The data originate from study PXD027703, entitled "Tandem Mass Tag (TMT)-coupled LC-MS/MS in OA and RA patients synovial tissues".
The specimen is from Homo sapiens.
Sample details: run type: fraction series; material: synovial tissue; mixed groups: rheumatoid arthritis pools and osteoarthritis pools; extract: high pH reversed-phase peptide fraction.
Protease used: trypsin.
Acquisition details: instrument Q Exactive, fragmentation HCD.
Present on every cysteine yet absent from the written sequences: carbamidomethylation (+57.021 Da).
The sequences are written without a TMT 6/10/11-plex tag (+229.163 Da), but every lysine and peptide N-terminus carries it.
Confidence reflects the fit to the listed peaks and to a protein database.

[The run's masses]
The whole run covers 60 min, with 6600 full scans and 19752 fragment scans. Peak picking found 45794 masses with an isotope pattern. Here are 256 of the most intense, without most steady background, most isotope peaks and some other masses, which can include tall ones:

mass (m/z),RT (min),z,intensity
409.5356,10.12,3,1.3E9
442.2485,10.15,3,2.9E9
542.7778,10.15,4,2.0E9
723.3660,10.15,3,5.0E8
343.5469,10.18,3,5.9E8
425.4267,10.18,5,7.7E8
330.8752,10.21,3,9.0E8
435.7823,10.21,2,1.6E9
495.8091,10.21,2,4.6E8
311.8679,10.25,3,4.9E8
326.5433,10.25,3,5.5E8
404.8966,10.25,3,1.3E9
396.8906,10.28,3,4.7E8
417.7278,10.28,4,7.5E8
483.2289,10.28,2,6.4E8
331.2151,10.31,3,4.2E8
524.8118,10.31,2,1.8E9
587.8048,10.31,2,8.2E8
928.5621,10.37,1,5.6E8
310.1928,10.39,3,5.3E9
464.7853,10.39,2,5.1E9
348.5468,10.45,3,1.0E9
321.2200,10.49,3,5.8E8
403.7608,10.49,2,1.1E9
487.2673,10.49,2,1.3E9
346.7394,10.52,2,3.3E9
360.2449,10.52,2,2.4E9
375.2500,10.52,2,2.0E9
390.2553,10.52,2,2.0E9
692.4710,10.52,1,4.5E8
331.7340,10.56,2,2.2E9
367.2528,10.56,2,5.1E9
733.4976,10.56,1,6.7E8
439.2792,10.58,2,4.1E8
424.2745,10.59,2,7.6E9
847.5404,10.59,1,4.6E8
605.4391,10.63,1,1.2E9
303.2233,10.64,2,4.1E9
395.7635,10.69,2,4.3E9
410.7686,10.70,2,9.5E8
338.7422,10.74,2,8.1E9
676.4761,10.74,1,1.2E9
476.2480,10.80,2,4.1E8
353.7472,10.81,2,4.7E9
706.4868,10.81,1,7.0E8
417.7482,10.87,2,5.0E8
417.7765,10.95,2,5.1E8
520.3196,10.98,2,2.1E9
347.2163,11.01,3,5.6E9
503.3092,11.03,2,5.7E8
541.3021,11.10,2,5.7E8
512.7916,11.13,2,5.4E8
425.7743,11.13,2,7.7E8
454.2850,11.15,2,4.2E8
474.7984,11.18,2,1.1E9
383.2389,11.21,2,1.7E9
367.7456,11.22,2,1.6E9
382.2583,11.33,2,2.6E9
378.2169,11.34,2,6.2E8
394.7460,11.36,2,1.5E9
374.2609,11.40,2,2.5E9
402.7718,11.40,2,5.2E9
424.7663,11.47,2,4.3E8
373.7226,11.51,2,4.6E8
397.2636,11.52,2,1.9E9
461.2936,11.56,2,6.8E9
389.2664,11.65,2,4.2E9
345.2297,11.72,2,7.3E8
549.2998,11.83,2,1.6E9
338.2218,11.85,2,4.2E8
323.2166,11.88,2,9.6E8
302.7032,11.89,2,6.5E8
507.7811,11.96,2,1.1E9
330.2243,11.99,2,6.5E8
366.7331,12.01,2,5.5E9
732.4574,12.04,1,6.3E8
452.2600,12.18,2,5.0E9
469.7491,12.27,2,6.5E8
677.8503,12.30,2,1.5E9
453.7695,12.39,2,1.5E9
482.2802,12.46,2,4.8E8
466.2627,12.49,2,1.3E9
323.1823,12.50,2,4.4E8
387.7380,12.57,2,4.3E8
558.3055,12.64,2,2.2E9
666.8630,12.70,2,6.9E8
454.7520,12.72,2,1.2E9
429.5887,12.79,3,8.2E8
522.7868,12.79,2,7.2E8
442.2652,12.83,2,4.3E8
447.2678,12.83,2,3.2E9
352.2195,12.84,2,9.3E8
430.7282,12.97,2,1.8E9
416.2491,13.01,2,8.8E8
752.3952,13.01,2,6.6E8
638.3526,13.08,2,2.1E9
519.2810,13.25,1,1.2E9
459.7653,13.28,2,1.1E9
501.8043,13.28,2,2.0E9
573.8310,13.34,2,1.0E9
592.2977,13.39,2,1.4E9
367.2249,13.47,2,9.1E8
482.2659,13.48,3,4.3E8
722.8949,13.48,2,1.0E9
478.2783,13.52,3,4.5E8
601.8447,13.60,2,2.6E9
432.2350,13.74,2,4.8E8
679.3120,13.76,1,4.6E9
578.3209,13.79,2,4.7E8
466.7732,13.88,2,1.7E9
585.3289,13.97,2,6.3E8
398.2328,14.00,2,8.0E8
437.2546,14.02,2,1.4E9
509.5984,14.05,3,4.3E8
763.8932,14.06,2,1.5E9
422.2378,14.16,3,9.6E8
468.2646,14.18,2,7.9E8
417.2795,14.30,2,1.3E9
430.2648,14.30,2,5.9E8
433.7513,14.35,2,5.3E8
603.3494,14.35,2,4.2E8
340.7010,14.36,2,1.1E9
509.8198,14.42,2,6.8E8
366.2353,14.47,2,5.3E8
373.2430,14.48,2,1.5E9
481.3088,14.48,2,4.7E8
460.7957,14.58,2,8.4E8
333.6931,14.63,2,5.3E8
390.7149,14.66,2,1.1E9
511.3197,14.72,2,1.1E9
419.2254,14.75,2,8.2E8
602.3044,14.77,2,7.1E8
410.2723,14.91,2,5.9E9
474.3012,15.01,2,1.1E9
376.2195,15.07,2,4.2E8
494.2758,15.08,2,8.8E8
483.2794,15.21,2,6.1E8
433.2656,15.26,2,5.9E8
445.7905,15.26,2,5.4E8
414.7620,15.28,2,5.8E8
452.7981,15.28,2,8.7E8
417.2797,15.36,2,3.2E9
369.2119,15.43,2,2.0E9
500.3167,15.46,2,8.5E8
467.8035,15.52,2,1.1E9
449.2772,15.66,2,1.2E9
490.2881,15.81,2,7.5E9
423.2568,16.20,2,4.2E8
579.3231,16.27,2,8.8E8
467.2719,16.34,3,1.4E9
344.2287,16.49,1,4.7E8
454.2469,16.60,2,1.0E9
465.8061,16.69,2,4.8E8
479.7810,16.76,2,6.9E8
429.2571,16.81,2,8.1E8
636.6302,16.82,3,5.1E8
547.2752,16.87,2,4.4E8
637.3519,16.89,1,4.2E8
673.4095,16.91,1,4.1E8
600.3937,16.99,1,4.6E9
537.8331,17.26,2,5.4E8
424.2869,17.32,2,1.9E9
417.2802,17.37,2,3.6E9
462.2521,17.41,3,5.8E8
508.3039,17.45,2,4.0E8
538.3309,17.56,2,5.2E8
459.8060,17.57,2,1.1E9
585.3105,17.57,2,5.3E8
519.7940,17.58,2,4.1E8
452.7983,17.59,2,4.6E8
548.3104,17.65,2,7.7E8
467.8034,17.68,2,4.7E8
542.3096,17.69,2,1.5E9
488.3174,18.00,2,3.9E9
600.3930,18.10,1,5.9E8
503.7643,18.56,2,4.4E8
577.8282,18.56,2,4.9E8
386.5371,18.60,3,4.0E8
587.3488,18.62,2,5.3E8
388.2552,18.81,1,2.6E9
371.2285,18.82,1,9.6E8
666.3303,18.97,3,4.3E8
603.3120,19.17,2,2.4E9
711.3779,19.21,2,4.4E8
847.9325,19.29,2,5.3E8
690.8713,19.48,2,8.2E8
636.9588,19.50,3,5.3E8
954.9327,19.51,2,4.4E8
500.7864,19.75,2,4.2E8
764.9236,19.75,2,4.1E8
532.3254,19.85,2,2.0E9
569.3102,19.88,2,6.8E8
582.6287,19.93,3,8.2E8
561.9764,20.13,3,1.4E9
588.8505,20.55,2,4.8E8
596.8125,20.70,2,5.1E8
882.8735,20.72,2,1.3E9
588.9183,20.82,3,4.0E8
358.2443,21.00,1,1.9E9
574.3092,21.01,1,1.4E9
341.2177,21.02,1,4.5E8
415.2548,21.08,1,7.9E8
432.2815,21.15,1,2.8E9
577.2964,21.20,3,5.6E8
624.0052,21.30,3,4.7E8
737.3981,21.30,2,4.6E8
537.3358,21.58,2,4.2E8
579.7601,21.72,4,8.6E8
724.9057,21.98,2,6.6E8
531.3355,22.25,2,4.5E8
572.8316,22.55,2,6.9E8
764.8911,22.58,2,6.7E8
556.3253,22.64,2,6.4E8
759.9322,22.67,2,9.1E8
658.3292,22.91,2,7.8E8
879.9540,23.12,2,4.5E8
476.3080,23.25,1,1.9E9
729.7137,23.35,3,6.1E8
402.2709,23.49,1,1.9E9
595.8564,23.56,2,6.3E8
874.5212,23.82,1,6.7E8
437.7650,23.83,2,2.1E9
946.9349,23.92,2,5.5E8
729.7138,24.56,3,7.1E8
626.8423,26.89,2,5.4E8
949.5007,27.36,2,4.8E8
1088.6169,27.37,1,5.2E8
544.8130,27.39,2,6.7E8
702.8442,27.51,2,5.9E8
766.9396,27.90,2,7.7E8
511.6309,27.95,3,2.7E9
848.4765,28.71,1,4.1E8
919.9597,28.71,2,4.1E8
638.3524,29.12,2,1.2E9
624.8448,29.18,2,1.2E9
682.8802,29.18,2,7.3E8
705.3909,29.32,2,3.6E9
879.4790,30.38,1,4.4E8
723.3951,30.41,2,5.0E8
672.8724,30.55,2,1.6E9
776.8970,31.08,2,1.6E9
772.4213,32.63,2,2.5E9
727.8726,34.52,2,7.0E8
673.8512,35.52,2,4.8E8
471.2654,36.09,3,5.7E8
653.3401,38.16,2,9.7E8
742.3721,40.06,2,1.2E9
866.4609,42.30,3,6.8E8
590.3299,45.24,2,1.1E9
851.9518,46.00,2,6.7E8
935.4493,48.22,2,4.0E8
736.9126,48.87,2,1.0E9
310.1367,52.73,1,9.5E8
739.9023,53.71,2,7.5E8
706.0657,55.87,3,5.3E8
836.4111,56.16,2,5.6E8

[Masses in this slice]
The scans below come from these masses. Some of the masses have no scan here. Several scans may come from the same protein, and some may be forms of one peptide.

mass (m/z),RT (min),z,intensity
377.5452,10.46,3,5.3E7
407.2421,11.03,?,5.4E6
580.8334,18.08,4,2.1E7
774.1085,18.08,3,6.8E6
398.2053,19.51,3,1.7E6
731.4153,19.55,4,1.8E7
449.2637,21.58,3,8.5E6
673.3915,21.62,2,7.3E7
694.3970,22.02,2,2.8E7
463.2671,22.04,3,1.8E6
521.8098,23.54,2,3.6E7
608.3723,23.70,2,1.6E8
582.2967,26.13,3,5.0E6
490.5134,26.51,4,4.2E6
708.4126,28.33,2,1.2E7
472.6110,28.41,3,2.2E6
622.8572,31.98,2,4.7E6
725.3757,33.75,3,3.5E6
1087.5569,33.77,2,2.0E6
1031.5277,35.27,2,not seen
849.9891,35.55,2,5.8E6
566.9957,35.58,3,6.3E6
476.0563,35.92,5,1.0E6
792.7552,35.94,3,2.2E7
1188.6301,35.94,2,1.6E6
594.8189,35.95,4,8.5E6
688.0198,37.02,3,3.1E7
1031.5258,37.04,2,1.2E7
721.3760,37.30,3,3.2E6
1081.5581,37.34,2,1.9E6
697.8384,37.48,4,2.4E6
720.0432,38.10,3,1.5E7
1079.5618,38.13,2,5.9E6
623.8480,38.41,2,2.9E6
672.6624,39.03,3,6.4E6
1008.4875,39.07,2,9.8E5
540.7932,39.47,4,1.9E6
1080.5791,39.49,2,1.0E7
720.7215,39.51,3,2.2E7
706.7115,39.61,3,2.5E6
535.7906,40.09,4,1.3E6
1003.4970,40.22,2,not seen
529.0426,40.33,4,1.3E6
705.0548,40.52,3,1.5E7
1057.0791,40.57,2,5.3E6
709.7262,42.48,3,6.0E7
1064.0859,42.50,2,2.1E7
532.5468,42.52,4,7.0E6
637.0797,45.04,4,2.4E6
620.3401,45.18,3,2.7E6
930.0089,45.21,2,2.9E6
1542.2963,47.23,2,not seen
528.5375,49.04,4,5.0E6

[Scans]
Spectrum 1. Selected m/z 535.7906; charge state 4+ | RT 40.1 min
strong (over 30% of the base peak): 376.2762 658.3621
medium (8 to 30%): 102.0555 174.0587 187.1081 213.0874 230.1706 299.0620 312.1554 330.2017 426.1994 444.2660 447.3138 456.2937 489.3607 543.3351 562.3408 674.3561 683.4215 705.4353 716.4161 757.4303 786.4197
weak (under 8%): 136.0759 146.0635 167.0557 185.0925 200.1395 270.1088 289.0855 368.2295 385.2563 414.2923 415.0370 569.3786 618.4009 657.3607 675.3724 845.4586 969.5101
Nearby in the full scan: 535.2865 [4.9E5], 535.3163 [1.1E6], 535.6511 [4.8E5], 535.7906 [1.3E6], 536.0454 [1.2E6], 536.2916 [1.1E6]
Rank 1: VDVDVPDVNIEGPDAK, probable
From: Neuroblast differentiation-associated protein AHNAK (AHNAK, Q09666)
Peak assignments:
376.2762	y1
447.3138	y2
562.3408	y3
330.2017	y4++
716.4161	y5
845.4586	y6
444.2660	b2
543.3351	b3
658.3621	b4
757.4303	b5
969.5101	b7
185.0925	internal PD-CO
213.0874	internal PD
270.1088	internal GPD
312.1554	internal DVP
426.1994	internal PDVN
102.0555	imm E
230.1706	tag ion

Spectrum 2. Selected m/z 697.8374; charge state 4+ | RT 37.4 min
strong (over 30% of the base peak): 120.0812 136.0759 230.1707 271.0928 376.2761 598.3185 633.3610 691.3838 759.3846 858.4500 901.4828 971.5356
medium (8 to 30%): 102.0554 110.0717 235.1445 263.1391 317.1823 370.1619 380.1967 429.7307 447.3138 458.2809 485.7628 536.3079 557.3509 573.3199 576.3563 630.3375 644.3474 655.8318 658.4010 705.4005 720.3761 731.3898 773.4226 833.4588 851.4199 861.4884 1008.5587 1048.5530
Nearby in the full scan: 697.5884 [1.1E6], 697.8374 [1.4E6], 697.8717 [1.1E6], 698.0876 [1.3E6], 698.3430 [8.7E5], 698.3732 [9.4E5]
Rank 1: EVVTDQFLCSGTQEDESPCK as its M+1 isotope, probable
From: Complement C2 (C2, P06681)
Peak assignments:
376.2761	y1
536.3079	y2
633.3610	y3
317.1823	y3++
458.2809	b2
557.3509	b3
658.4010	b4
773.4226	b5
901.4828	b6
1048.5530	b7
102.0554	imm E
120.0812	imm F
230.1707	tag ion

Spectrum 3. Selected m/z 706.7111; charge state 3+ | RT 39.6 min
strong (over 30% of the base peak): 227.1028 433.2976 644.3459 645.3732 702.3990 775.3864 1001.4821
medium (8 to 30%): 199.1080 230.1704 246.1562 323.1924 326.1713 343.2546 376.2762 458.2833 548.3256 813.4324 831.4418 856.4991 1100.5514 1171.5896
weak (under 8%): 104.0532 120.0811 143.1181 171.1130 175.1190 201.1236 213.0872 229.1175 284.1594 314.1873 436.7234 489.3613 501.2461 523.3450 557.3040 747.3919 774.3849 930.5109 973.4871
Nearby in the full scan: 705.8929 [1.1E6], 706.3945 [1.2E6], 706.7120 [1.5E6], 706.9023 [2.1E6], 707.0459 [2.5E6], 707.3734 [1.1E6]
Rank 1: LDADM(ox)PEVAVEGPN(deam)GK as its M+1 isotope, possible
From: Neuroblast differentiation-associated protein AHNAK (AHNAK, Q09666), if the peptide is right
Peak assignments:
376.2762	y1
433.2976	y2
548.3256	y3
645.3732	y4
323.1924	y4++
702.3990	y5
831.4418	y6
930.5109	y7
343.2546	b1
458.2833	b2
644.3459	b4
813.4324	y6-H2O
143.1181	internal VA-CO
171.1130	internal VA
199.1080	internal PE-CO
201.1236	internal EV-CO
213.0872	internal PN(deam)
227.1028	internal PE
229.1175	internal EV
326.1713	internal PEV
104.0532	imm M
230.1704	tag ion

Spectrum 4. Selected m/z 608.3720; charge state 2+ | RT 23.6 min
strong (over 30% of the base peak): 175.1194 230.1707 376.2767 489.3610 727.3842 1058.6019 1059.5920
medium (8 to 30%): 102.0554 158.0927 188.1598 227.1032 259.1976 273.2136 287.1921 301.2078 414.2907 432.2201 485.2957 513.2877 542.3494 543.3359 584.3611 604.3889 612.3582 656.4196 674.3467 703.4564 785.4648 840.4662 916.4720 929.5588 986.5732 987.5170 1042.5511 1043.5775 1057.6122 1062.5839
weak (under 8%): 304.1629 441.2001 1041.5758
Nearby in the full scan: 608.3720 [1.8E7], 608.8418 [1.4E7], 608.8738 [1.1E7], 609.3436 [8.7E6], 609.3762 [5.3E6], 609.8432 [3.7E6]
Rank 1: GPEVDIK, possible; alternatively GPEVDLK, possible
The sequence fits with Ile and with Leu.
From: Neuroblast differentiation-associated protein AHNAK (AHNAK, Q09666)
Peak assignments for the first candidate:
376.2767	y1
489.3610	y2
604.3889	y3
703.4564	y4
929.5588	y6
287.1921	b1
513.2877	b3
612.3582	b4
727.3842	b5
840.4662	b6
259.1976	a1
485.2957	a3
584.3611	a4
441.2001	internal PEVD
102.0554	imm E
230.1707	tag ion

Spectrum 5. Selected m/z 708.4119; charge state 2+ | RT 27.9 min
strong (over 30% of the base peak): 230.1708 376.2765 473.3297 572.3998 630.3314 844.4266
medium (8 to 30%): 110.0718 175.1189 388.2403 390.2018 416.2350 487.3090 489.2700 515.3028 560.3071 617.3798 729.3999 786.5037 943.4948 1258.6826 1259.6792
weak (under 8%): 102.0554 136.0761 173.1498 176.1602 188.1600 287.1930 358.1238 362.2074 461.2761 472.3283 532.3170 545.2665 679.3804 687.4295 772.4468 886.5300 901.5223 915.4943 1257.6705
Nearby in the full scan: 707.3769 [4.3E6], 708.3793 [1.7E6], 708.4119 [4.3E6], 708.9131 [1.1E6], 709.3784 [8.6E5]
Rank 1: GEVDVDVPK, confident
From: Neuroblast differentiation-associated protein AHNAK (AHNAK, Q09666)
Peak assignments:
376.2765	y1
473.3297	y2
572.3998	y3
687.4295	y4
901.5223	y6
287.1930	b1
416.2350	b2
515.3028	b3
630.3314	b4
729.3999	b5
844.4266	b6
943.4948	b7
388.2403	a2
487.3090	a3
102.0554	imm E
230.1708	tag ion

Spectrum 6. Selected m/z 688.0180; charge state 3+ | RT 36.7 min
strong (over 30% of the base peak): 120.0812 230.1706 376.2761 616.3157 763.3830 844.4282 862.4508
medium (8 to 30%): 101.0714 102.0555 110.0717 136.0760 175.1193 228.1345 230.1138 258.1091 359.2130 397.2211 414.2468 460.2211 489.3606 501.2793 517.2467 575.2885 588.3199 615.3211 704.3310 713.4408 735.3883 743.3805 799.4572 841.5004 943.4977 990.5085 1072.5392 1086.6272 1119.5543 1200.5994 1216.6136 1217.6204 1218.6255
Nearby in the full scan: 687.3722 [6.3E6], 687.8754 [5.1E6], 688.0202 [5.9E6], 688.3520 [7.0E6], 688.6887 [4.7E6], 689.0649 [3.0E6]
Rank 1: DDGVFVQEVTQNSPAAR, confident
From: Neuroblast differentiation-associated protein AHNAK (AHNAK, Q09666)
Peak assignments:
175.1193	y1
414.2468	y4
501.2793	y5
615.3211	y6
743.3805	y7
844.4282	y8
943.4977	y9
1072.5392	y10
1200.5994	y11
460.2211	b2
517.2467	b3
616.3157	b4
763.3830	b5
862.4508	b6
990.5085	b7
1119.5543	b8
1218.6255	b9
397.2211	y4-NH3
588.3199	a4
735.3883	a5
228.1345	internal VQ
230.1138	internal TQ
258.1091	internal QE
101.0714	imm Q
102.0555	imm E
120.0812	imm F
230.1706	tag ion

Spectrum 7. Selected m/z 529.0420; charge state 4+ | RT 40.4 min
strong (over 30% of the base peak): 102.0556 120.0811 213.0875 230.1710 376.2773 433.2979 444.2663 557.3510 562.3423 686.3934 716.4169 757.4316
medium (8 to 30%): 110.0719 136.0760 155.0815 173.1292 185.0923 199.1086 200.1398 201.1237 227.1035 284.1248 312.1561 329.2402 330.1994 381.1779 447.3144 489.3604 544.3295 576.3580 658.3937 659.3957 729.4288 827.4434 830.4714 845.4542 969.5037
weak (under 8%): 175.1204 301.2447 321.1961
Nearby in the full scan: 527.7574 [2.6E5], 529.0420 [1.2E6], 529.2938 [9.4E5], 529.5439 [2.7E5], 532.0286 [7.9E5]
Rank 1: VDIEAPDVSLEGPEGK, confident
From: Neuroblast differentiation-associated protein AHNAK (AHNAK, Q09666)
Peak assignments:
376.2773	y1
433.2979	y2
562.3423	y3
659.3957	y4
330.1994	y4++
716.4169	y5
845.4542	y6
329.2402	b1
444.2663	b2
557.3510	b3
686.3934	b4
757.4316	b5
969.5037	b7
544.3295	y3-H2O
321.1961	y4-H2O++
827.4434	y6-H2O
301.2447	a1
155.0815	internal GP
173.1292	internal SL-CO
185.0923	internal PD-CO
199.1086	internal PE-CO
201.1237	internal SL
213.0875	internal PD
227.1035	internal PE
284.1248	internal APD
312.1561	internal PDV
102.0556	imm E
230.1710	tag ion

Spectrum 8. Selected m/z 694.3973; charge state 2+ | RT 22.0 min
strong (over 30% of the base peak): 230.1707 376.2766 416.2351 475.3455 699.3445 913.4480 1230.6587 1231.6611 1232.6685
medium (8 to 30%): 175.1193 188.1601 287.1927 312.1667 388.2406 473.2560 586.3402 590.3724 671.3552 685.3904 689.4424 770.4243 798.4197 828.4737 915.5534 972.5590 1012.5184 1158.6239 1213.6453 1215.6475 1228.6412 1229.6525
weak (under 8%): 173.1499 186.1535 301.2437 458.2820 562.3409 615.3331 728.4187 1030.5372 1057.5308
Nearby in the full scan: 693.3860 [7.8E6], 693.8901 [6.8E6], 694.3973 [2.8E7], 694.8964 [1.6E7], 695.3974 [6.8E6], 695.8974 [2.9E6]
Rank 1: GEGPEVDVK, confident
From: Neuroblast differentiation-associated protein AHNAK (AHNAK, Q09666)
Peak assignments:
376.2766	y1
475.3455	y2
590.3724	y3
689.4424	y4
972.5590	y7
287.1927	b1
416.2351	b2
473.2560	b3
798.4197	b6
913.4480	b7
1012.5184	b8
388.2406	a2
770.4243	a6
685.3904	p-H2O++
230.1707	tag ion

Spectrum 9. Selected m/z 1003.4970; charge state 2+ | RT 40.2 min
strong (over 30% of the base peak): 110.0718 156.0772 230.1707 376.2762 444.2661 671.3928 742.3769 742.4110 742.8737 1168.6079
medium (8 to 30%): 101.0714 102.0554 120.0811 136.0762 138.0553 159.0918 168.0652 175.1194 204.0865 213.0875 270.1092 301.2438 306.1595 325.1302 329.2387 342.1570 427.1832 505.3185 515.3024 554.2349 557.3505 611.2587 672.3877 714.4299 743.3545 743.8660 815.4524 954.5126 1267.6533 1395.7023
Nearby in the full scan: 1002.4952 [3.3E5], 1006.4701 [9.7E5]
Rank 1: VDINAPDVDVQGPDWH, confident
From: Neuroblast differentiation-associated protein AHNAK (AHNAK, Q09666)
Peak assignments:
156.0772	y1
342.1570	y2
554.2349	y4
611.2587	y5
329.2387	b1
444.2661	b2
557.3505	b3
671.3928	b4
954.5126	b7
1168.6079	b9
301.2438	a1
213.0875	internal PD
270.1092	internal GPD
427.1832	internal PDVD
101.0714	imm Q
110.0718	imm H
159.0918	imm W
230.1707	tag ion

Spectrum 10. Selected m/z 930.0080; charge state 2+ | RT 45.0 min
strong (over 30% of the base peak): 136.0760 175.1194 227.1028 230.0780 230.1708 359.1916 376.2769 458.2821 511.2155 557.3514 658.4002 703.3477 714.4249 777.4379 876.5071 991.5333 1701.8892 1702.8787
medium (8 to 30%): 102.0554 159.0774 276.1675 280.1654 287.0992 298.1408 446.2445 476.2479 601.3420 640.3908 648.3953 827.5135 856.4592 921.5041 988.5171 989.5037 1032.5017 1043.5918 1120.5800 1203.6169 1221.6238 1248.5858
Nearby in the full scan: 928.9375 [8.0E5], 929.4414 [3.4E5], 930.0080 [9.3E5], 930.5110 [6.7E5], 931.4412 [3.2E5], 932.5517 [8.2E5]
Rank 1: SEQEITALEQNVIR, probable
From: Isoform 4 of Leucine-rich repeat flightless-interacting protein 1 (LRRFIP1, Q32MZ4-4)
Peak assignments:
175.1194	y1
1043.5918	y9
446.2445	b2
703.3477	b4
988.5171	b7
921.5041	p-NH3++
102.0554	imm E
230.1708	tag ion

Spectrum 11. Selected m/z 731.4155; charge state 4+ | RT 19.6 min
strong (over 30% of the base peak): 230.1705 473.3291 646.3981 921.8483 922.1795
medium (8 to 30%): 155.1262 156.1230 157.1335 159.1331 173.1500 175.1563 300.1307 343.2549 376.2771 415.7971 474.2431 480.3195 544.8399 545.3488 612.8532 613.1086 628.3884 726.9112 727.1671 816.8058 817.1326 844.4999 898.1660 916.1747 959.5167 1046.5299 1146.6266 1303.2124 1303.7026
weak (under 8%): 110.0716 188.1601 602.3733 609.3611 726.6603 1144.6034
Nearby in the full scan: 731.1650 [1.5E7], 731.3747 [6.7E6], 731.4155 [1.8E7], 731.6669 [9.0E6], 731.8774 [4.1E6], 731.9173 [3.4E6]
Rank 1: EDKEKEEEEEEKPK as its M+1 isotope, confident
From: Caldesmon (CALD1, Q05682)
Peak assignments:
376.2771	y1
473.3291	y2
415.7971	y3++
480.3195	y4++
544.8399	y5++
609.3611	y6++
816.8058	y12+++
612.8532	y12++++
474.2431	b2
1046.5299	b11++
726.6603	p-H2O++++
726.9112	p-NH3++++
230.1705	tag ion
613.1086	y12++++ 13C
727.1671	p-NH3++++ 13C

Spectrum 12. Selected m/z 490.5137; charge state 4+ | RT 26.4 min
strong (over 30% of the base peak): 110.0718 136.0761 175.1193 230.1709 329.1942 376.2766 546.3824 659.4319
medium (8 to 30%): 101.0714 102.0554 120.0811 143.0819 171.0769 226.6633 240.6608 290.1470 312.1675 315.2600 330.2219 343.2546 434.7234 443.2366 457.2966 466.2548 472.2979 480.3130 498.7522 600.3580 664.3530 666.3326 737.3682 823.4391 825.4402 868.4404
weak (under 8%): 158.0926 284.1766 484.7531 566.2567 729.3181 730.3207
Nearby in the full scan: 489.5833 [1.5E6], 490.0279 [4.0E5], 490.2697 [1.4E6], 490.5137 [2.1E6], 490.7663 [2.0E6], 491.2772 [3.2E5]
Rank 1: LHSEGDQLLAAEHPGR, confident
From: Periplakin (PPL, O60437)
Peak assignments:
175.1193	y1
329.1942	y3
466.2548	y4
666.3326	y6
737.3682	y7
343.2546	b1
480.3130	b2
240.6608	b2++
284.1766	b3++
868.4404	b6
434.7234	b6++
498.7522	b7++
158.0926	y1-NH3
312.1675	y3-NH3
315.2600	a1
101.0714	imm Q
102.0554	imm E
110.0718	imm H
230.1709	tag ion

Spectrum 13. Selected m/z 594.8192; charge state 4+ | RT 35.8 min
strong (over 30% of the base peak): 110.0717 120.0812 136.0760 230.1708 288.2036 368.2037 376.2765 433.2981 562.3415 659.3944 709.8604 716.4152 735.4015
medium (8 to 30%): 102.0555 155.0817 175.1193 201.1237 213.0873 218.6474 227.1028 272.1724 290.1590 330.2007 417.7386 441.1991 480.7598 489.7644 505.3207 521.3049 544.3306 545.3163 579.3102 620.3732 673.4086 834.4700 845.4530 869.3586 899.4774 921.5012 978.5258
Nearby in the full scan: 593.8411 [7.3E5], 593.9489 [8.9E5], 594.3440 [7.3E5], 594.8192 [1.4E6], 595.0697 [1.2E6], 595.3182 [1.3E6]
Rank 1: GPHVDVSGPDIDIEGPEGK, confident
From: Neuroblast differentiation-associated protein AHNAK (AHNAK, Q09666)
Peak assignments:
376.2765	y1
433.2981	y2
562.3415	y3
659.3944	y4
330.2007	y4++
716.4152	y5
845.4530	y6
521.3049	b3
620.3732	b4
735.4015	b5
368.2037	b5++
834.4700	b6
417.7386	b6++
921.5012	b7
978.5258	b8
489.7644	b8++
709.8604	b12++
544.3306	y3-H2O
545.3163	y3-NH3
480.7598	b8-H2O++
155.0817	internal GP
213.0873	internal PD
227.1028	internal PE
441.1991	internal PDID
102.0555	imm E
110.0717	imm H
230.1708	tag ion

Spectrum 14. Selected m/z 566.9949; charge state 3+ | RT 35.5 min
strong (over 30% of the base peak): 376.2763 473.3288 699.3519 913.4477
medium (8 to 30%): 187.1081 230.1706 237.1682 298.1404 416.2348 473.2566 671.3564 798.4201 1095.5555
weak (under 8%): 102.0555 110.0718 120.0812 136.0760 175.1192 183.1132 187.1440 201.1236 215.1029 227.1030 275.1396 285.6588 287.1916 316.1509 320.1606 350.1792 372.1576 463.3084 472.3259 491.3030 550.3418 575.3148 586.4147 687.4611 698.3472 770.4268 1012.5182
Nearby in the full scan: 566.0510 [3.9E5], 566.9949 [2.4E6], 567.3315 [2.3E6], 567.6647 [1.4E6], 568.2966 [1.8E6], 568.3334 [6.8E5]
Rank 1: GEGPEVDVTLPK, confident
From: Neuroblast differentiation-associated protein AHNAK (AHNAK, Q09666)
Peak assignments:
376.2763	y1
473.3288	y2
237.1682	y2++
586.4147	y3
687.4611	y4
287.1916	b1
416.2348	b2
473.2566	b3
699.3519	b5
798.4201	b6
913.4477	b7
1012.5182	b8
1095.5555	b9-H2O
671.3564	a5
770.4268	a6
183.1132	internal VT-H2O
187.1081	internal VD-CO
201.1236	internal VT
215.1029	internal VD
227.1030	internal PE
298.1404	internal DVT-H2O
316.1509	internal DVT
102.0555	imm E
230.1706	tag ion

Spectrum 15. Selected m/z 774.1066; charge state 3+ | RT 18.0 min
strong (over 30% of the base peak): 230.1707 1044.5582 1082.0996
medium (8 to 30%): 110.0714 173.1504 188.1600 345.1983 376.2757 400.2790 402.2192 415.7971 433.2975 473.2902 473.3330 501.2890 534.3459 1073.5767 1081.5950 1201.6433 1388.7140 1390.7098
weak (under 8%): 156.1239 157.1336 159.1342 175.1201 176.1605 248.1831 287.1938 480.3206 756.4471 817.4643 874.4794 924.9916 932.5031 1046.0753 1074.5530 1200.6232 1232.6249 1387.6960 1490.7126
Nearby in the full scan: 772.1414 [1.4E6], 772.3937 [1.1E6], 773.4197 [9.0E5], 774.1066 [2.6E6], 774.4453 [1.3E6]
Rank 1: EKEEEEEEKPK, probable
From: Caldesmon (CALD1, Q05682)
Peak assignments:
376.2757	y1
473.3330	y2
415.7971	y3++
480.3206	y4++
1232.6249	b6
1490.7126	b8
230.1707	tag ion

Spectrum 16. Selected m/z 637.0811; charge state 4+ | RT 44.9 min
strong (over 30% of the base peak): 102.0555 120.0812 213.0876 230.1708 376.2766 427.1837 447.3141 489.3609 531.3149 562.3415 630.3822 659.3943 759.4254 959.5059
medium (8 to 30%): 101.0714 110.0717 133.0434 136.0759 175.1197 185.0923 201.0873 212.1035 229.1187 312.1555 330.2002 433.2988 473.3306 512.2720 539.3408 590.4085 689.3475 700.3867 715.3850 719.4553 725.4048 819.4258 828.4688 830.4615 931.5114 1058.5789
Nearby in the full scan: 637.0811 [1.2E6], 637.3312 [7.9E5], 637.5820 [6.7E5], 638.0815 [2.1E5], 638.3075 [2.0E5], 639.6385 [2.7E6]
Rank 1: GPFVEAEVPDVDLECPDAK, confident
From: Neuroblast differentiation-associated protein AHNAK (AHNAK, Q09666)
Peak assignments:
376.2766	y1
447.3141	y2
562.3415	y3
659.3943	y4
330.2002	y4++
819.4258	y5
531.3149	b3
630.3822	b4
759.4254	b5
830.4615	b6
959.5059	b7
1058.5789	b8
931.5114	a7
185.0923	internal PD-CO
201.0873	internal EA
213.0876	internal PD
229.1187	internal VE
312.1555	internal VPD
427.1837	internal PDVD
102.0555	imm E
120.0812	imm F
133.0434	imm C(cam)
230.1708	tag ion

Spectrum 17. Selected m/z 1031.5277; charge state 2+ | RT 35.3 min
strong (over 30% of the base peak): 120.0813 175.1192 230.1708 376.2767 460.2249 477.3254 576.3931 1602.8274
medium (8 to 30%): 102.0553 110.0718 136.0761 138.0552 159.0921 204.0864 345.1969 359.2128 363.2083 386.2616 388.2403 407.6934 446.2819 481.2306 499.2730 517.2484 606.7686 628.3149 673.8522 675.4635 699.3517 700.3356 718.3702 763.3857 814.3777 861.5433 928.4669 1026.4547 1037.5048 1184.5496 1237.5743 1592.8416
Same neutral mass as scan 6, in a different charge state. Recurring here: that scan's b2, b3, b5 and y1.
Rank 1: DDGVFVQEVTQNSPAAR, probable
From: Neuroblast differentiation-associated protein AHNAK (AHNAK, Q09666)
Peak assignments:
175.1192	y1
1602.8274	y15
345.1969	b1
460.2249	b2
517.2484	b3
763.3857	b5
102.0553	imm E
120.0813	imm F
230.1708	tag ion

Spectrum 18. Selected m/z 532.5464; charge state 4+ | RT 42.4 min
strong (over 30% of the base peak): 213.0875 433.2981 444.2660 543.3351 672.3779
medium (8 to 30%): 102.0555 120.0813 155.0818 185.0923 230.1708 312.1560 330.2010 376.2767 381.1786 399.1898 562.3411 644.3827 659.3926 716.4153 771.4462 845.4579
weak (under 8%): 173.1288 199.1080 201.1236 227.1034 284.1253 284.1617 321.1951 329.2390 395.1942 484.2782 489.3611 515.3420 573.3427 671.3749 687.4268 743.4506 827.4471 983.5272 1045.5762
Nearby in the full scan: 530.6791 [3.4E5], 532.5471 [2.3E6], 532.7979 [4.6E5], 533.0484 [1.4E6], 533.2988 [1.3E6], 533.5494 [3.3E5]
Rank 1: VDVEVPDVSLEGPEGK, confident
From: Neuroblast differentiation-associated protein AHNAK (AHNAK, Q09666)
Peak assignments:
376.2767	y1
433.2981	y2
562.3411	y3
659.3926	y4
330.2010	y4++
716.4153	y5
845.4579	y6
1045.5762	y8
329.2390	b1
444.2660	b2
543.3351	b3
672.3779	b4
771.4462	b5
983.5272	b7
321.1951	y4-H2O++
827.4471	y6-H2O
515.3420	a3
644.3827	a4
743.4506	a5
155.0818	internal GP
173.1288	internal SL-CO
185.0923	internal PD-CO
199.1080	internal PE-CO
201.1236	internal SL
213.0875	internal PD
227.1034	internal PE
284.1253	internal EGP
312.1560	internal VPD
399.1898	internal PDVS
102.0555	imm E
230.1708	tag ion

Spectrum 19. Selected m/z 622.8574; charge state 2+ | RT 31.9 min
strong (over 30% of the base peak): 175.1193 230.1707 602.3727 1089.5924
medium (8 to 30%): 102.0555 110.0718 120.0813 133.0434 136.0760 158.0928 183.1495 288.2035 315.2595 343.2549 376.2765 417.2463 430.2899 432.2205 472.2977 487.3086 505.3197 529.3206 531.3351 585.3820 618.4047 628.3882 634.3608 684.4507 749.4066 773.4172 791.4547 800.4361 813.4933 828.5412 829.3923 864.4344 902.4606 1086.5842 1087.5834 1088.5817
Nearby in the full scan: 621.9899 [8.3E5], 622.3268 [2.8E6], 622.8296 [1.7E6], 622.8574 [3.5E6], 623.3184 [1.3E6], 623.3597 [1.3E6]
Rank 1: LELVEQER, confident
From: Periplakin (PPL, O60437)
Peak assignments:
175.1193	y1
432.2205	y3
773.4172	y6
902.4606	y7
343.2549	b1
472.2977	b2
585.3820	b3
684.4507	b4
813.4933	b5
158.0928	y1-NH3
315.2595	a1
102.0555	imm E
230.1707	tag ion

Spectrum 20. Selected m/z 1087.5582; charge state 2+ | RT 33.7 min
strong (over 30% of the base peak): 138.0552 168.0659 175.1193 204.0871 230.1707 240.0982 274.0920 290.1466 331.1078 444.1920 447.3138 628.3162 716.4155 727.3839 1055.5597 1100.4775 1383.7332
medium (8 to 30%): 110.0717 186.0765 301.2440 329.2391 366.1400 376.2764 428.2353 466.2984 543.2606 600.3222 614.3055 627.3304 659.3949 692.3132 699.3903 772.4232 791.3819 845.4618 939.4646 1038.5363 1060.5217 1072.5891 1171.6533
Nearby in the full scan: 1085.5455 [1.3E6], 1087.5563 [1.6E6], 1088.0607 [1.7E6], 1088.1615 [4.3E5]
Rank 1: M(ox)DAEVPDVNIEGPDAK, confident
From: Neuroblast differentiation-associated protein AHNAK (AHNAK, Q09666)
Peak assignments:
376.2764	y1
447.3138	y2
659.3949	y4
716.4155	y5
845.4618	y6
1072.5891	y8
1171.6533	y9
1383.7332	y11
692.3132	b4
791.3819	b5
699.3903	y5-NH3
1055.5597	y8-NH3
428.2353	b2-CH4SO
628.3162	b4-CH4SO
727.3839	b5-CH4SO
939.4646	b7-CH4SO
1038.5363	b8-CH4SO
230.1707	tag ion

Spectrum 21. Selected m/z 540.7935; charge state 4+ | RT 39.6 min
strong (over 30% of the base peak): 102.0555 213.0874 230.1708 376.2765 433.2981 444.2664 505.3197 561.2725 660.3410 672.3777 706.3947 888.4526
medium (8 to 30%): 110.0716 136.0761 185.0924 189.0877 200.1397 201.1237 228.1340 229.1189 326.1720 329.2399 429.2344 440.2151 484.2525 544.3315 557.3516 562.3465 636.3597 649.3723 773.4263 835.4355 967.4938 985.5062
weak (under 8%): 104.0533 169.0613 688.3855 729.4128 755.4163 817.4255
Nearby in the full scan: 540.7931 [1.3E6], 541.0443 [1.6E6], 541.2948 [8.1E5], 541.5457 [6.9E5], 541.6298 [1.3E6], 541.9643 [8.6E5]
Rank 1: VDIDTPDINIEGSEGK, confident
From: Neuroblast differentiation-associated protein AHNAK (AHNAK, Q09666)
Peak assignments:
376.2765	y1
433.2981	y2
562.3465	y3
649.3723	y4
706.3947	y5
835.4355	y6
329.2399	b1
444.2664	b2
557.3516	b3
672.3777	b4
773.4263	b5
985.5062	b7
544.3315	y3-H2O
688.3855	y5-H2O
817.4255	y6-H2O
755.4163	b5-H2O
967.4938	b7-H2O
185.0924	internal PD-CO
200.1397	internal IN-CO
201.1237	internal DI-CO
213.0874	internal PD
228.1340	internal IN
229.1189	internal DI
326.1720	internal PDI
440.2151	internal PDIN
102.0555	imm E
230.1708	tag ion

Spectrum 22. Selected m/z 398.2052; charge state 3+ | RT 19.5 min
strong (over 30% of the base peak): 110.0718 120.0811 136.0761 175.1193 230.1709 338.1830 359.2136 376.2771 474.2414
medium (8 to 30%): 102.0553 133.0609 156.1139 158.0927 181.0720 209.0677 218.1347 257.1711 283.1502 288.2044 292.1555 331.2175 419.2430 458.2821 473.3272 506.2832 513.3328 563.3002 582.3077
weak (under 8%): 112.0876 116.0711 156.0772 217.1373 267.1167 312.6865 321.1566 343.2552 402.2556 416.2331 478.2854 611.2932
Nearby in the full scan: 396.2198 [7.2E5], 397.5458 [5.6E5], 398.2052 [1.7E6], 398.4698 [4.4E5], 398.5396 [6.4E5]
Rank 1: EDHYMLR, confident
From: Integrin beta-4 (ITGB4, P16144)
Peak assignments:
175.1193	y1
288.2044	y2
419.2430	y3
582.3077	y4
359.2136	b1
474.2414	b2
158.0927	y1-NH3
331.2175	a1
102.0553	imm E
110.0718	imm H
112.0876	imm R-NH3
136.0761	imm Y
230.1709	tag ion

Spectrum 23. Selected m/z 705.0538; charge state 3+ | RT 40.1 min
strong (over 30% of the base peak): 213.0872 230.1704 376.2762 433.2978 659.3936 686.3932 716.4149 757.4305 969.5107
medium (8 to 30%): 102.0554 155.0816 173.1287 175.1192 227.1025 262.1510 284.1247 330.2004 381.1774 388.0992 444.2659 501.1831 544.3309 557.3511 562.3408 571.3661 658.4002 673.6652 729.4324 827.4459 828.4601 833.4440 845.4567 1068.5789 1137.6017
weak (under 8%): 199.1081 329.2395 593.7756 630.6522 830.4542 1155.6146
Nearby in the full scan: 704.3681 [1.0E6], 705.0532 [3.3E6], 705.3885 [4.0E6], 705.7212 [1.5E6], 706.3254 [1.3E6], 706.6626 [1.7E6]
Same neutral mass as scan 7, in a different charge state and at about the same time. Shared peaks include scan 7's b7, y1, y2, y3, y4, y4++, y5 and y6.
Rank 1: VDIEAPDVSLEGPEGK, confident
From: Neuroblast differentiation-associated protein AHNAK (AHNAK, Q09666)
Peak assignments:
376.2762	y1
433.2978	y2
562.3408	y3
659.3936	y4
330.2004	y4++
716.4149	y5
845.4567	y6
329.2395	b1
444.2659	b2
557.3511	b3
686.3932	b4
757.4305	b5
969.5107	b7
1068.5789	b8
1155.6146	b9
544.3309	y3-H2O
827.4459	y6-H2O
1137.6017	b9-H2O
658.4002	a4
729.4324	a5
155.0816	internal GP
199.1081	internal PE-CO
213.0872	internal PD
227.1025	internal PE
284.1247	internal APD
102.0554	imm E
230.1704	tag ion

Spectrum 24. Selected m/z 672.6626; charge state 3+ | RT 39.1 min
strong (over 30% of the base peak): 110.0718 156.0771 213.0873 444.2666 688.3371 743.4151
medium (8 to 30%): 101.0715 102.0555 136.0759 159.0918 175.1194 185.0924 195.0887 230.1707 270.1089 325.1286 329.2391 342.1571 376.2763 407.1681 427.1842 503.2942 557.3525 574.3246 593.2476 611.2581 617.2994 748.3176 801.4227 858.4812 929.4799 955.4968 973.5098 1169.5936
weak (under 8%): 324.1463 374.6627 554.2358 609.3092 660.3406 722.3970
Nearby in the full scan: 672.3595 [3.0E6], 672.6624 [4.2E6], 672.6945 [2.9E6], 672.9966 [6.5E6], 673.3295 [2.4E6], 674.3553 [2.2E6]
Rank 1: VDIDAPDVDVHGPDWH, confident
From: Neuroblast differentiation-associated protein AHNAK (AHNAK, Q09666)
Peak assignments:
156.0771	y1
342.1571	y2
554.2358	y4
611.2581	y5
748.3176	y6
374.6627	y6++
329.2391	b1
444.2666	b2
557.3525	b3
743.4151	b5
955.4968	b7
1169.5936	b9
324.1463	y2-H2O
593.2476	y5-H2O
185.0924	internal PD-CO
195.0887	internal HG
213.0873	internal PD
270.1089	internal GPD
407.1681	internal HGPD
427.1842	internal PDVD
110.0718	imm H
159.0918	imm W
230.1707	tag ion

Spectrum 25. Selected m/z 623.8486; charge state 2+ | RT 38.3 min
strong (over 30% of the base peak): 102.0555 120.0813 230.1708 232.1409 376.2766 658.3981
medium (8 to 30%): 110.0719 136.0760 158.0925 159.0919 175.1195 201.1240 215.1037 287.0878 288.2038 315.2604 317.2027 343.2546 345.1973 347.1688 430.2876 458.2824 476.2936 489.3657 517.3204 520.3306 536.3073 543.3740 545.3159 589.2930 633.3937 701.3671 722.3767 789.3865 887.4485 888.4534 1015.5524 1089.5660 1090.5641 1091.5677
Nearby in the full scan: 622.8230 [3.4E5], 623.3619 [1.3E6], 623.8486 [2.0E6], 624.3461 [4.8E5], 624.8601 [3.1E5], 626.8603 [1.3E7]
Rank 1: SLLDLEN(deam)GR, confident
From: Periplakin (PPL, O60437)
Peak assignments:
175.1195	y1
232.1409	y2
347.1688	y3
589.2930	y5
317.2027	b1
430.2876	b2
543.3740	b3
658.3981	b4
1015.5524	b7
158.0925	y1-NH3
102.0555	imm E
230.1708	tag ion

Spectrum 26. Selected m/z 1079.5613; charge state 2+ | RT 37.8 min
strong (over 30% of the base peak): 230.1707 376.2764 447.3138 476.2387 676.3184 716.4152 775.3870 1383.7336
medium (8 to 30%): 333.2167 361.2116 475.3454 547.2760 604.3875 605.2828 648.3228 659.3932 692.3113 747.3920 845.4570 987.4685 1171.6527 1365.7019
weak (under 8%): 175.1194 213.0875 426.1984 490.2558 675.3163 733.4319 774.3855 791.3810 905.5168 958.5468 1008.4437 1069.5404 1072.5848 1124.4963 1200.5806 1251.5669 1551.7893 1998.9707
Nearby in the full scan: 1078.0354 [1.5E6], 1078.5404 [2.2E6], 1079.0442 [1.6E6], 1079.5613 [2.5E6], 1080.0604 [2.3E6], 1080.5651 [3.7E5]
Relative to scan 20, the neutral mass is about 15.99 Da lighter. The peaks in common include scan 20's y1, y2, y4, y5, y6, y8, y9 and y11. Moved by the same mass: scan 20's b4 to 676.3184, b5 to 775.3870.
Rank 1: MDAEVPDVNIEGPDAK, confident
From: Neuroblast differentiation-associated protein AHNAK (AHNAK, Q09666)
Peak assignments:
376.2764	y1
447.3138	y2
659.3932	y4
716.4152	y5
845.4570	y6
958.5468	y7
1072.5848	y8
1171.6527	y9
1383.7336	y11
361.2116	b1
476.2387	b2
547.2760	b3
676.3184	b4
775.3870	b5
987.4685	b7
1200.5806	b9
333.2167	a1
648.3228	a4
747.3920	a5
213.0875	internal PD
426.1984	internal PDVN
230.1707	tag ion
Apparently also in the isolation window: MEDSVGCLETAEEVK (2+, m/z 1078.04): y2 475.3454, b2 490.2558, y3 604.3875, b3 605.2828, b4 692.3113, y4 733.4319, b5 791.3810, y6 905.5168

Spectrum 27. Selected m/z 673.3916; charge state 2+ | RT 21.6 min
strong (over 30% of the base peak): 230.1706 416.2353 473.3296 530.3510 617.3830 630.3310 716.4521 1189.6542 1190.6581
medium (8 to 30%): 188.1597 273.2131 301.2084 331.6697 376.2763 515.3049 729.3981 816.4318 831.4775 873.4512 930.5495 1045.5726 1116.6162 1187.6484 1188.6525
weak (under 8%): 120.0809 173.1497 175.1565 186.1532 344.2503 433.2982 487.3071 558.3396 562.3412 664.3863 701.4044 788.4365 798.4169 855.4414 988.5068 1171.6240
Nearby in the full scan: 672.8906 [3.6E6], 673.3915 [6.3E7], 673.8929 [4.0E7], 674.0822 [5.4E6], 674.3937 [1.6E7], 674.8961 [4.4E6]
Rank 1: ADVDVSGPK, confident
From: Neuroblast differentiation-associated protein AHNAK (AHNAK, Q09666)
Peak assignments:
376.2763	y1
473.3296	y2
530.3510	y3
617.3830	y4
716.4521	y5
831.4775	y6
930.5495	y7
1045.5726	y8
301.2084	b1
416.2353	b2
515.3049	b3
630.3310	b4
729.3981	b5
816.4318	b6
873.4512	b7
798.4169	b6-H2O
855.4414	b7-H2O
273.2131	a1
487.3071	a3
701.4044	a5
788.4365	a6
664.3863	p-H2O++
230.1706	tag ion

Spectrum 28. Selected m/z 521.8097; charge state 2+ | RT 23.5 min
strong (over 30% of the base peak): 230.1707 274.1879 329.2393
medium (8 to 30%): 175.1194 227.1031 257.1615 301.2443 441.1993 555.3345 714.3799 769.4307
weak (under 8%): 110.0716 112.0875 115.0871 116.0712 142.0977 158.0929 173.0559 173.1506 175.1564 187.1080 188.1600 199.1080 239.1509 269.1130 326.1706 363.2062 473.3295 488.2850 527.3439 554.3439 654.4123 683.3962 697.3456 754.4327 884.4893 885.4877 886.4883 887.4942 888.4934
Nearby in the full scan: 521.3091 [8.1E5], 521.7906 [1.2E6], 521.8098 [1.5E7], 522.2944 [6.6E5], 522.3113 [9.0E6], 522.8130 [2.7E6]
Rank 1: VPEVDVR, confident
From: Neuroblast differentiation-associated protein AHNAK (AHNAK, Q09666)
Peak assignments:
175.1194	y1
274.1879	y2
488.2850	y4
714.3799	y6
329.2393	b1
555.3345	b3
769.4307	b5
158.0929	y1-NH3
257.1615	y2-NH3
301.2443	a1
527.3439	a3
199.1080	internal PE-CO
227.1031	internal PE
326.1706	internal PEV
441.1993	internal PEVD
112.0875	imm R-NH3
230.1707	tag ion

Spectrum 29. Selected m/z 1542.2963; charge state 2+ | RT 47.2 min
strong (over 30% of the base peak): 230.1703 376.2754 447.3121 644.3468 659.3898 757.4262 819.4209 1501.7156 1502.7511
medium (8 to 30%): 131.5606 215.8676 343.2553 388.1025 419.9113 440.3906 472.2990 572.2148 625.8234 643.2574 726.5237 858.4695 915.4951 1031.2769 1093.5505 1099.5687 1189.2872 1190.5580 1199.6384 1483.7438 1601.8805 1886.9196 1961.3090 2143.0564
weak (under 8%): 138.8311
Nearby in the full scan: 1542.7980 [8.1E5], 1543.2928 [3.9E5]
Rank 1: LEGDLTGPSVGVEVPDVELECPDAK, confident
From: Neuroblast differentiation-associated protein AHNAK (AHNAK, Q09666)
Peak assignments:
376.2754	y1
447.3121	y2
659.3898	y4
819.4209	y5
1501.7156	y11
343.2553	b1
472.2990	b2
644.3468	b4
757.4262	b5
858.4695	b6
915.4951	b7
1099.5687	b9
1483.7438	y11-H2O
230.1703	tag ion

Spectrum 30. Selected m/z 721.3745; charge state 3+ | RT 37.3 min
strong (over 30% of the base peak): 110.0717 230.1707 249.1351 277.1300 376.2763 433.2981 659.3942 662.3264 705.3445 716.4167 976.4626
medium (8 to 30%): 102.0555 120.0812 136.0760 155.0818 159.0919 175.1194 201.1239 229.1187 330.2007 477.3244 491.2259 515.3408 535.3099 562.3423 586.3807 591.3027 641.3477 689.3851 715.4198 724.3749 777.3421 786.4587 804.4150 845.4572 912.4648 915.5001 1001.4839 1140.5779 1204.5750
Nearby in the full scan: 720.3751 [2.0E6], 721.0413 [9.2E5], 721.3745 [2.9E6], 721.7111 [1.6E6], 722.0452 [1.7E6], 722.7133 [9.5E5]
Rank 1: M(ox)DVNVGDIDIEGPEGK, confident
From: Neuroblast differentiation-associated protein AHNAK (AHNAK, Q09666)
Peak assignments:
376.2763	y1
433.2981	y2
562.3423	y3
659.3942	y4
330.2007	y4++
716.4167	y5
845.4572	y6
591.3027	b3
705.3445	b4
804.4150	b5
976.4626	b7
1204.5750	b9
641.3477	b4-CH4SO
912.4648	b7-CH4SO
1140.5779	b9-CH4SO
102.0555	imm E
230.1707	tag ion

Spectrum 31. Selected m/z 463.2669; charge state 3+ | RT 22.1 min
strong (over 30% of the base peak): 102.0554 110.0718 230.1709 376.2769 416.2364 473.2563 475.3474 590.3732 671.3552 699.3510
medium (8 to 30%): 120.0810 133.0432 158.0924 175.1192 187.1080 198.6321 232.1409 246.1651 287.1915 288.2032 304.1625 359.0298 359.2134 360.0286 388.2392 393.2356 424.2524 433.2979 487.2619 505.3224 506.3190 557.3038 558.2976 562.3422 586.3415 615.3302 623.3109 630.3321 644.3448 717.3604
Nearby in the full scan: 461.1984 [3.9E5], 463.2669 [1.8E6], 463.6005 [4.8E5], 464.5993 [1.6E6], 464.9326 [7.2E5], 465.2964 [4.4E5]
Same neutral mass as scan 8, in a different charge state and at about the same time. The peaks in common include scan 8's b1, b2, b3, y1, y2 and y3.
Rank 1: GEGPEVDVK, confident
From: Neuroblast differentiation-associated protein AHNAK (AHNAK, Q09666)
Peak assignments:
376.2769	y1
475.3474	y2
590.3732	y3
287.1915	b1
416.2364	b2
473.2563	b3
699.3510	b5
388.2392	a2
671.3552	a5
102.0554	imm E
230.1709	tag ion

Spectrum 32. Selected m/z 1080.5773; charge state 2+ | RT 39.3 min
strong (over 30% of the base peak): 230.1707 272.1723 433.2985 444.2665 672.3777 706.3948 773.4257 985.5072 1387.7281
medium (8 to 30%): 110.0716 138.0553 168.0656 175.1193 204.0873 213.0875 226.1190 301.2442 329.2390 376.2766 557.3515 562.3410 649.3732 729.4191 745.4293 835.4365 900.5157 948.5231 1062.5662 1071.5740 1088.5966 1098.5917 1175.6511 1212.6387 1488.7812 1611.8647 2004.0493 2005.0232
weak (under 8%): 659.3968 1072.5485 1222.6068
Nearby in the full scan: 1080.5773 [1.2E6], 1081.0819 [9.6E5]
The same neutral mass as scan 21, at another charge and at about the same time. Recurring here: that scan's b5, b7, y1, y2, y3, y4, y5 and y6.
Rank 1: VDIDTPDINIEGSEGK, confident
From: Neuroblast differentiation-associated protein AHNAK (AHNAK, Q09666)
Peak assignments:
376.2766	y1
433.2985	y2
562.3410	y3
649.3732	y4
706.3948	y5
835.4365	y6
948.5231	y7
1062.5662	y8
1175.6511	y9
1387.7281	y11
1488.7812	y12
329.2390	b1
444.2665	b2
557.3515	b3
672.3777	b4
773.4257	b5
985.5072	b7
1098.5917	b8
1212.6387	b9
301.2442	a1
745.4293	a5
1071.5740	p-H2O++
213.0875	internal PD
230.1707	tag ion

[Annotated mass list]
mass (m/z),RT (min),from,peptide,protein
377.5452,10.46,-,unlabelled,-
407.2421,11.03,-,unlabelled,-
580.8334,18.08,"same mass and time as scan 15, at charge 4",EKEEEEEEKPK,CALD1
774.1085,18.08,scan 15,EKEEEEEEKPK,CALD1
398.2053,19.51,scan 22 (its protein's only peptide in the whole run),EDHYMLR,ITGB4 (rests on one peptide)
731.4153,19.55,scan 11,EDKEKEEEEEEKPK as its M+1 isotope,CALD1
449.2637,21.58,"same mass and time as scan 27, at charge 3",ADVDVSGPK,AHNAK
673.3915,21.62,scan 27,ADVDVSGPK,AHNAK
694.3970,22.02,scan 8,GEGPEVDVK,AHNAK
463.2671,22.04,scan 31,GEGPEVDVK,AHNAK
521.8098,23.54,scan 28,VPEVDVR,AHNAK
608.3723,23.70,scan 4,GPEVDIK (I or L uncertain),AHNAK
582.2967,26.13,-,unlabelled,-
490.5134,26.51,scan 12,LHSEGDQLLAAEHPGR,PPL
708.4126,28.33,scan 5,GEVDVDVPK,AHNAK
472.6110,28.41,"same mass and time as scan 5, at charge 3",GEVDVDVPK,AHNAK
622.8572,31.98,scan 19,LELVEQER,PPL
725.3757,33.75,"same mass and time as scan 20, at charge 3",M(ox)DAEVPDVNIEGPDAK,AHNAK
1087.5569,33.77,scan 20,M(ox)DAEVPDVNIEGPDAK,AHNAK
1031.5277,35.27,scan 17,DDGVFVQEVTQNSPAAR,AHNAK
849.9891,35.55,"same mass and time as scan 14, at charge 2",GEGPEVDVTLPK,AHNAK
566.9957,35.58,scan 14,GEGPEVDVTLPK,AHNAK
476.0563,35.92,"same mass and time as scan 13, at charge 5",GPHVDVSGPDIDIEGPEGK,AHNAK
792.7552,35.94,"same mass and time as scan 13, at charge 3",GPHVDVSGPDIDIEGPEGK,AHNAK
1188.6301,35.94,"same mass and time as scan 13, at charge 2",GPHVDVSGPDIDIEGPEGK,AHNAK
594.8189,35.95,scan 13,GPHVDVSGPDIDIEGPEGK,AHNAK
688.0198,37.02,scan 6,DDGVFVQEVTQNSPAAR,AHNAK
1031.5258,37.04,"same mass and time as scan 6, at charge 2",DDGVFVQEVTQNSPAAR,AHNAK
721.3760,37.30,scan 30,M(ox)DVNVGDIDIEGPEGK,AHNAK
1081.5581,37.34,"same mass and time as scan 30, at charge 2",M(ox)DVNVGDIDIEGPEGK,AHNAK
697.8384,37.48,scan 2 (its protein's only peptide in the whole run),EVVTDQFLCSGTQEDESPCK as its M+1 isotope,C2 (rests on one peptide)
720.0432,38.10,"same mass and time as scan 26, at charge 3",MDAEVPDVNIEGPDAK,AHNAK
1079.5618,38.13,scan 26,MDAEVPDVNIEGPDAK,AHNAK
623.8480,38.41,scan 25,SLLDLEN(deam)GR,PPL
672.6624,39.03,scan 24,VDIDAPDVDVHGPDWH,AHNAK
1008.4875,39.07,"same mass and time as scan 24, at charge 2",VDIDAPDVDVHGPDWH,AHNAK
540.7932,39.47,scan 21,VDIDTPDINIEGSEGK,AHNAK
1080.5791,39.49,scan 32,VDIDTPDINIEGSEGK,AHNAK
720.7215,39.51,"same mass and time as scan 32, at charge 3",VDIDTPDINIEGSEGK,AHNAK
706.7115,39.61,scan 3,LDADM(ox)PEVAVEGPN(deam)GK as its M+1 isotope (only a guess),"AHNAK, if the peptide is right"
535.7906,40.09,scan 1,VDVDVPDVNIEGPDAK,AHNAK
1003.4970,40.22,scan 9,VDINAPDVDVQGPDWH,AHNAK
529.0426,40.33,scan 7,VDIEAPDVSLEGPEGK,AHNAK
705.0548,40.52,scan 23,VDIEAPDVSLEGPEGK,AHNAK
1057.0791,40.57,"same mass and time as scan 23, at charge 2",VDIEAPDVSLEGPEGK,AHNAK
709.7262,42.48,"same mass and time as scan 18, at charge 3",VDVEVPDVSLEGPEGK,AHNAK
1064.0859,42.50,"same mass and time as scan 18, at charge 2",VDVEVPDVSLEGPEGK,AHNAK
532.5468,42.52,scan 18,VDVEVPDVSLEGPEGK,AHNAK
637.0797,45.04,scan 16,GPFVEAEVPDVDLECPDAK,AHNAK
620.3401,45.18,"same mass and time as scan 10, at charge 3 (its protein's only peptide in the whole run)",SEQEITALEQNVIR,LRRFIP1 (rests on one peptide)
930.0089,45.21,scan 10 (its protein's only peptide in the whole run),SEQEITALEQNVIR,LRRFIP1 (rests on one peptide)
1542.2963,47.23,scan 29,LEGDLTGPSVGVEVPDVELECPDAK,AHNAK
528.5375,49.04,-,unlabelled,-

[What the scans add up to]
- Scans 1, 4, 5, 6, 7, 8, 9, 13, 14, 16, 17, 18, 20, 21, 23, 24, 26, 27, 28, 29, 30, 31 and 32: 18 peptides of Neuroblast differentiation-associated protein AHNAK (AHNAK, Q09666). These scans cover residues 29-45, 600-606, 731-746, 1162-1177, 1290-1305, 1397-1405, 1409-1433, 1620-1635, 1819-1837, 1880-1904, 2402-2410, 2417-2435, 2610-2616, 3132-3147, 3186-3201, 3617-3628 and 3712-3727 of its 5890 residues. Scan 3 may belong here too.
- Scans 11 and 15: 2 peptides of Caldesmon (CALD1, Q05682). These scans cover residues 186-199 of its 793 residues.
- Scans 12, 19 and 25: 3 peptides of Periplakin (PPL, O60437). These scans cover residues 273-288, 810-818 and 1193-1200 of its 1756 residues.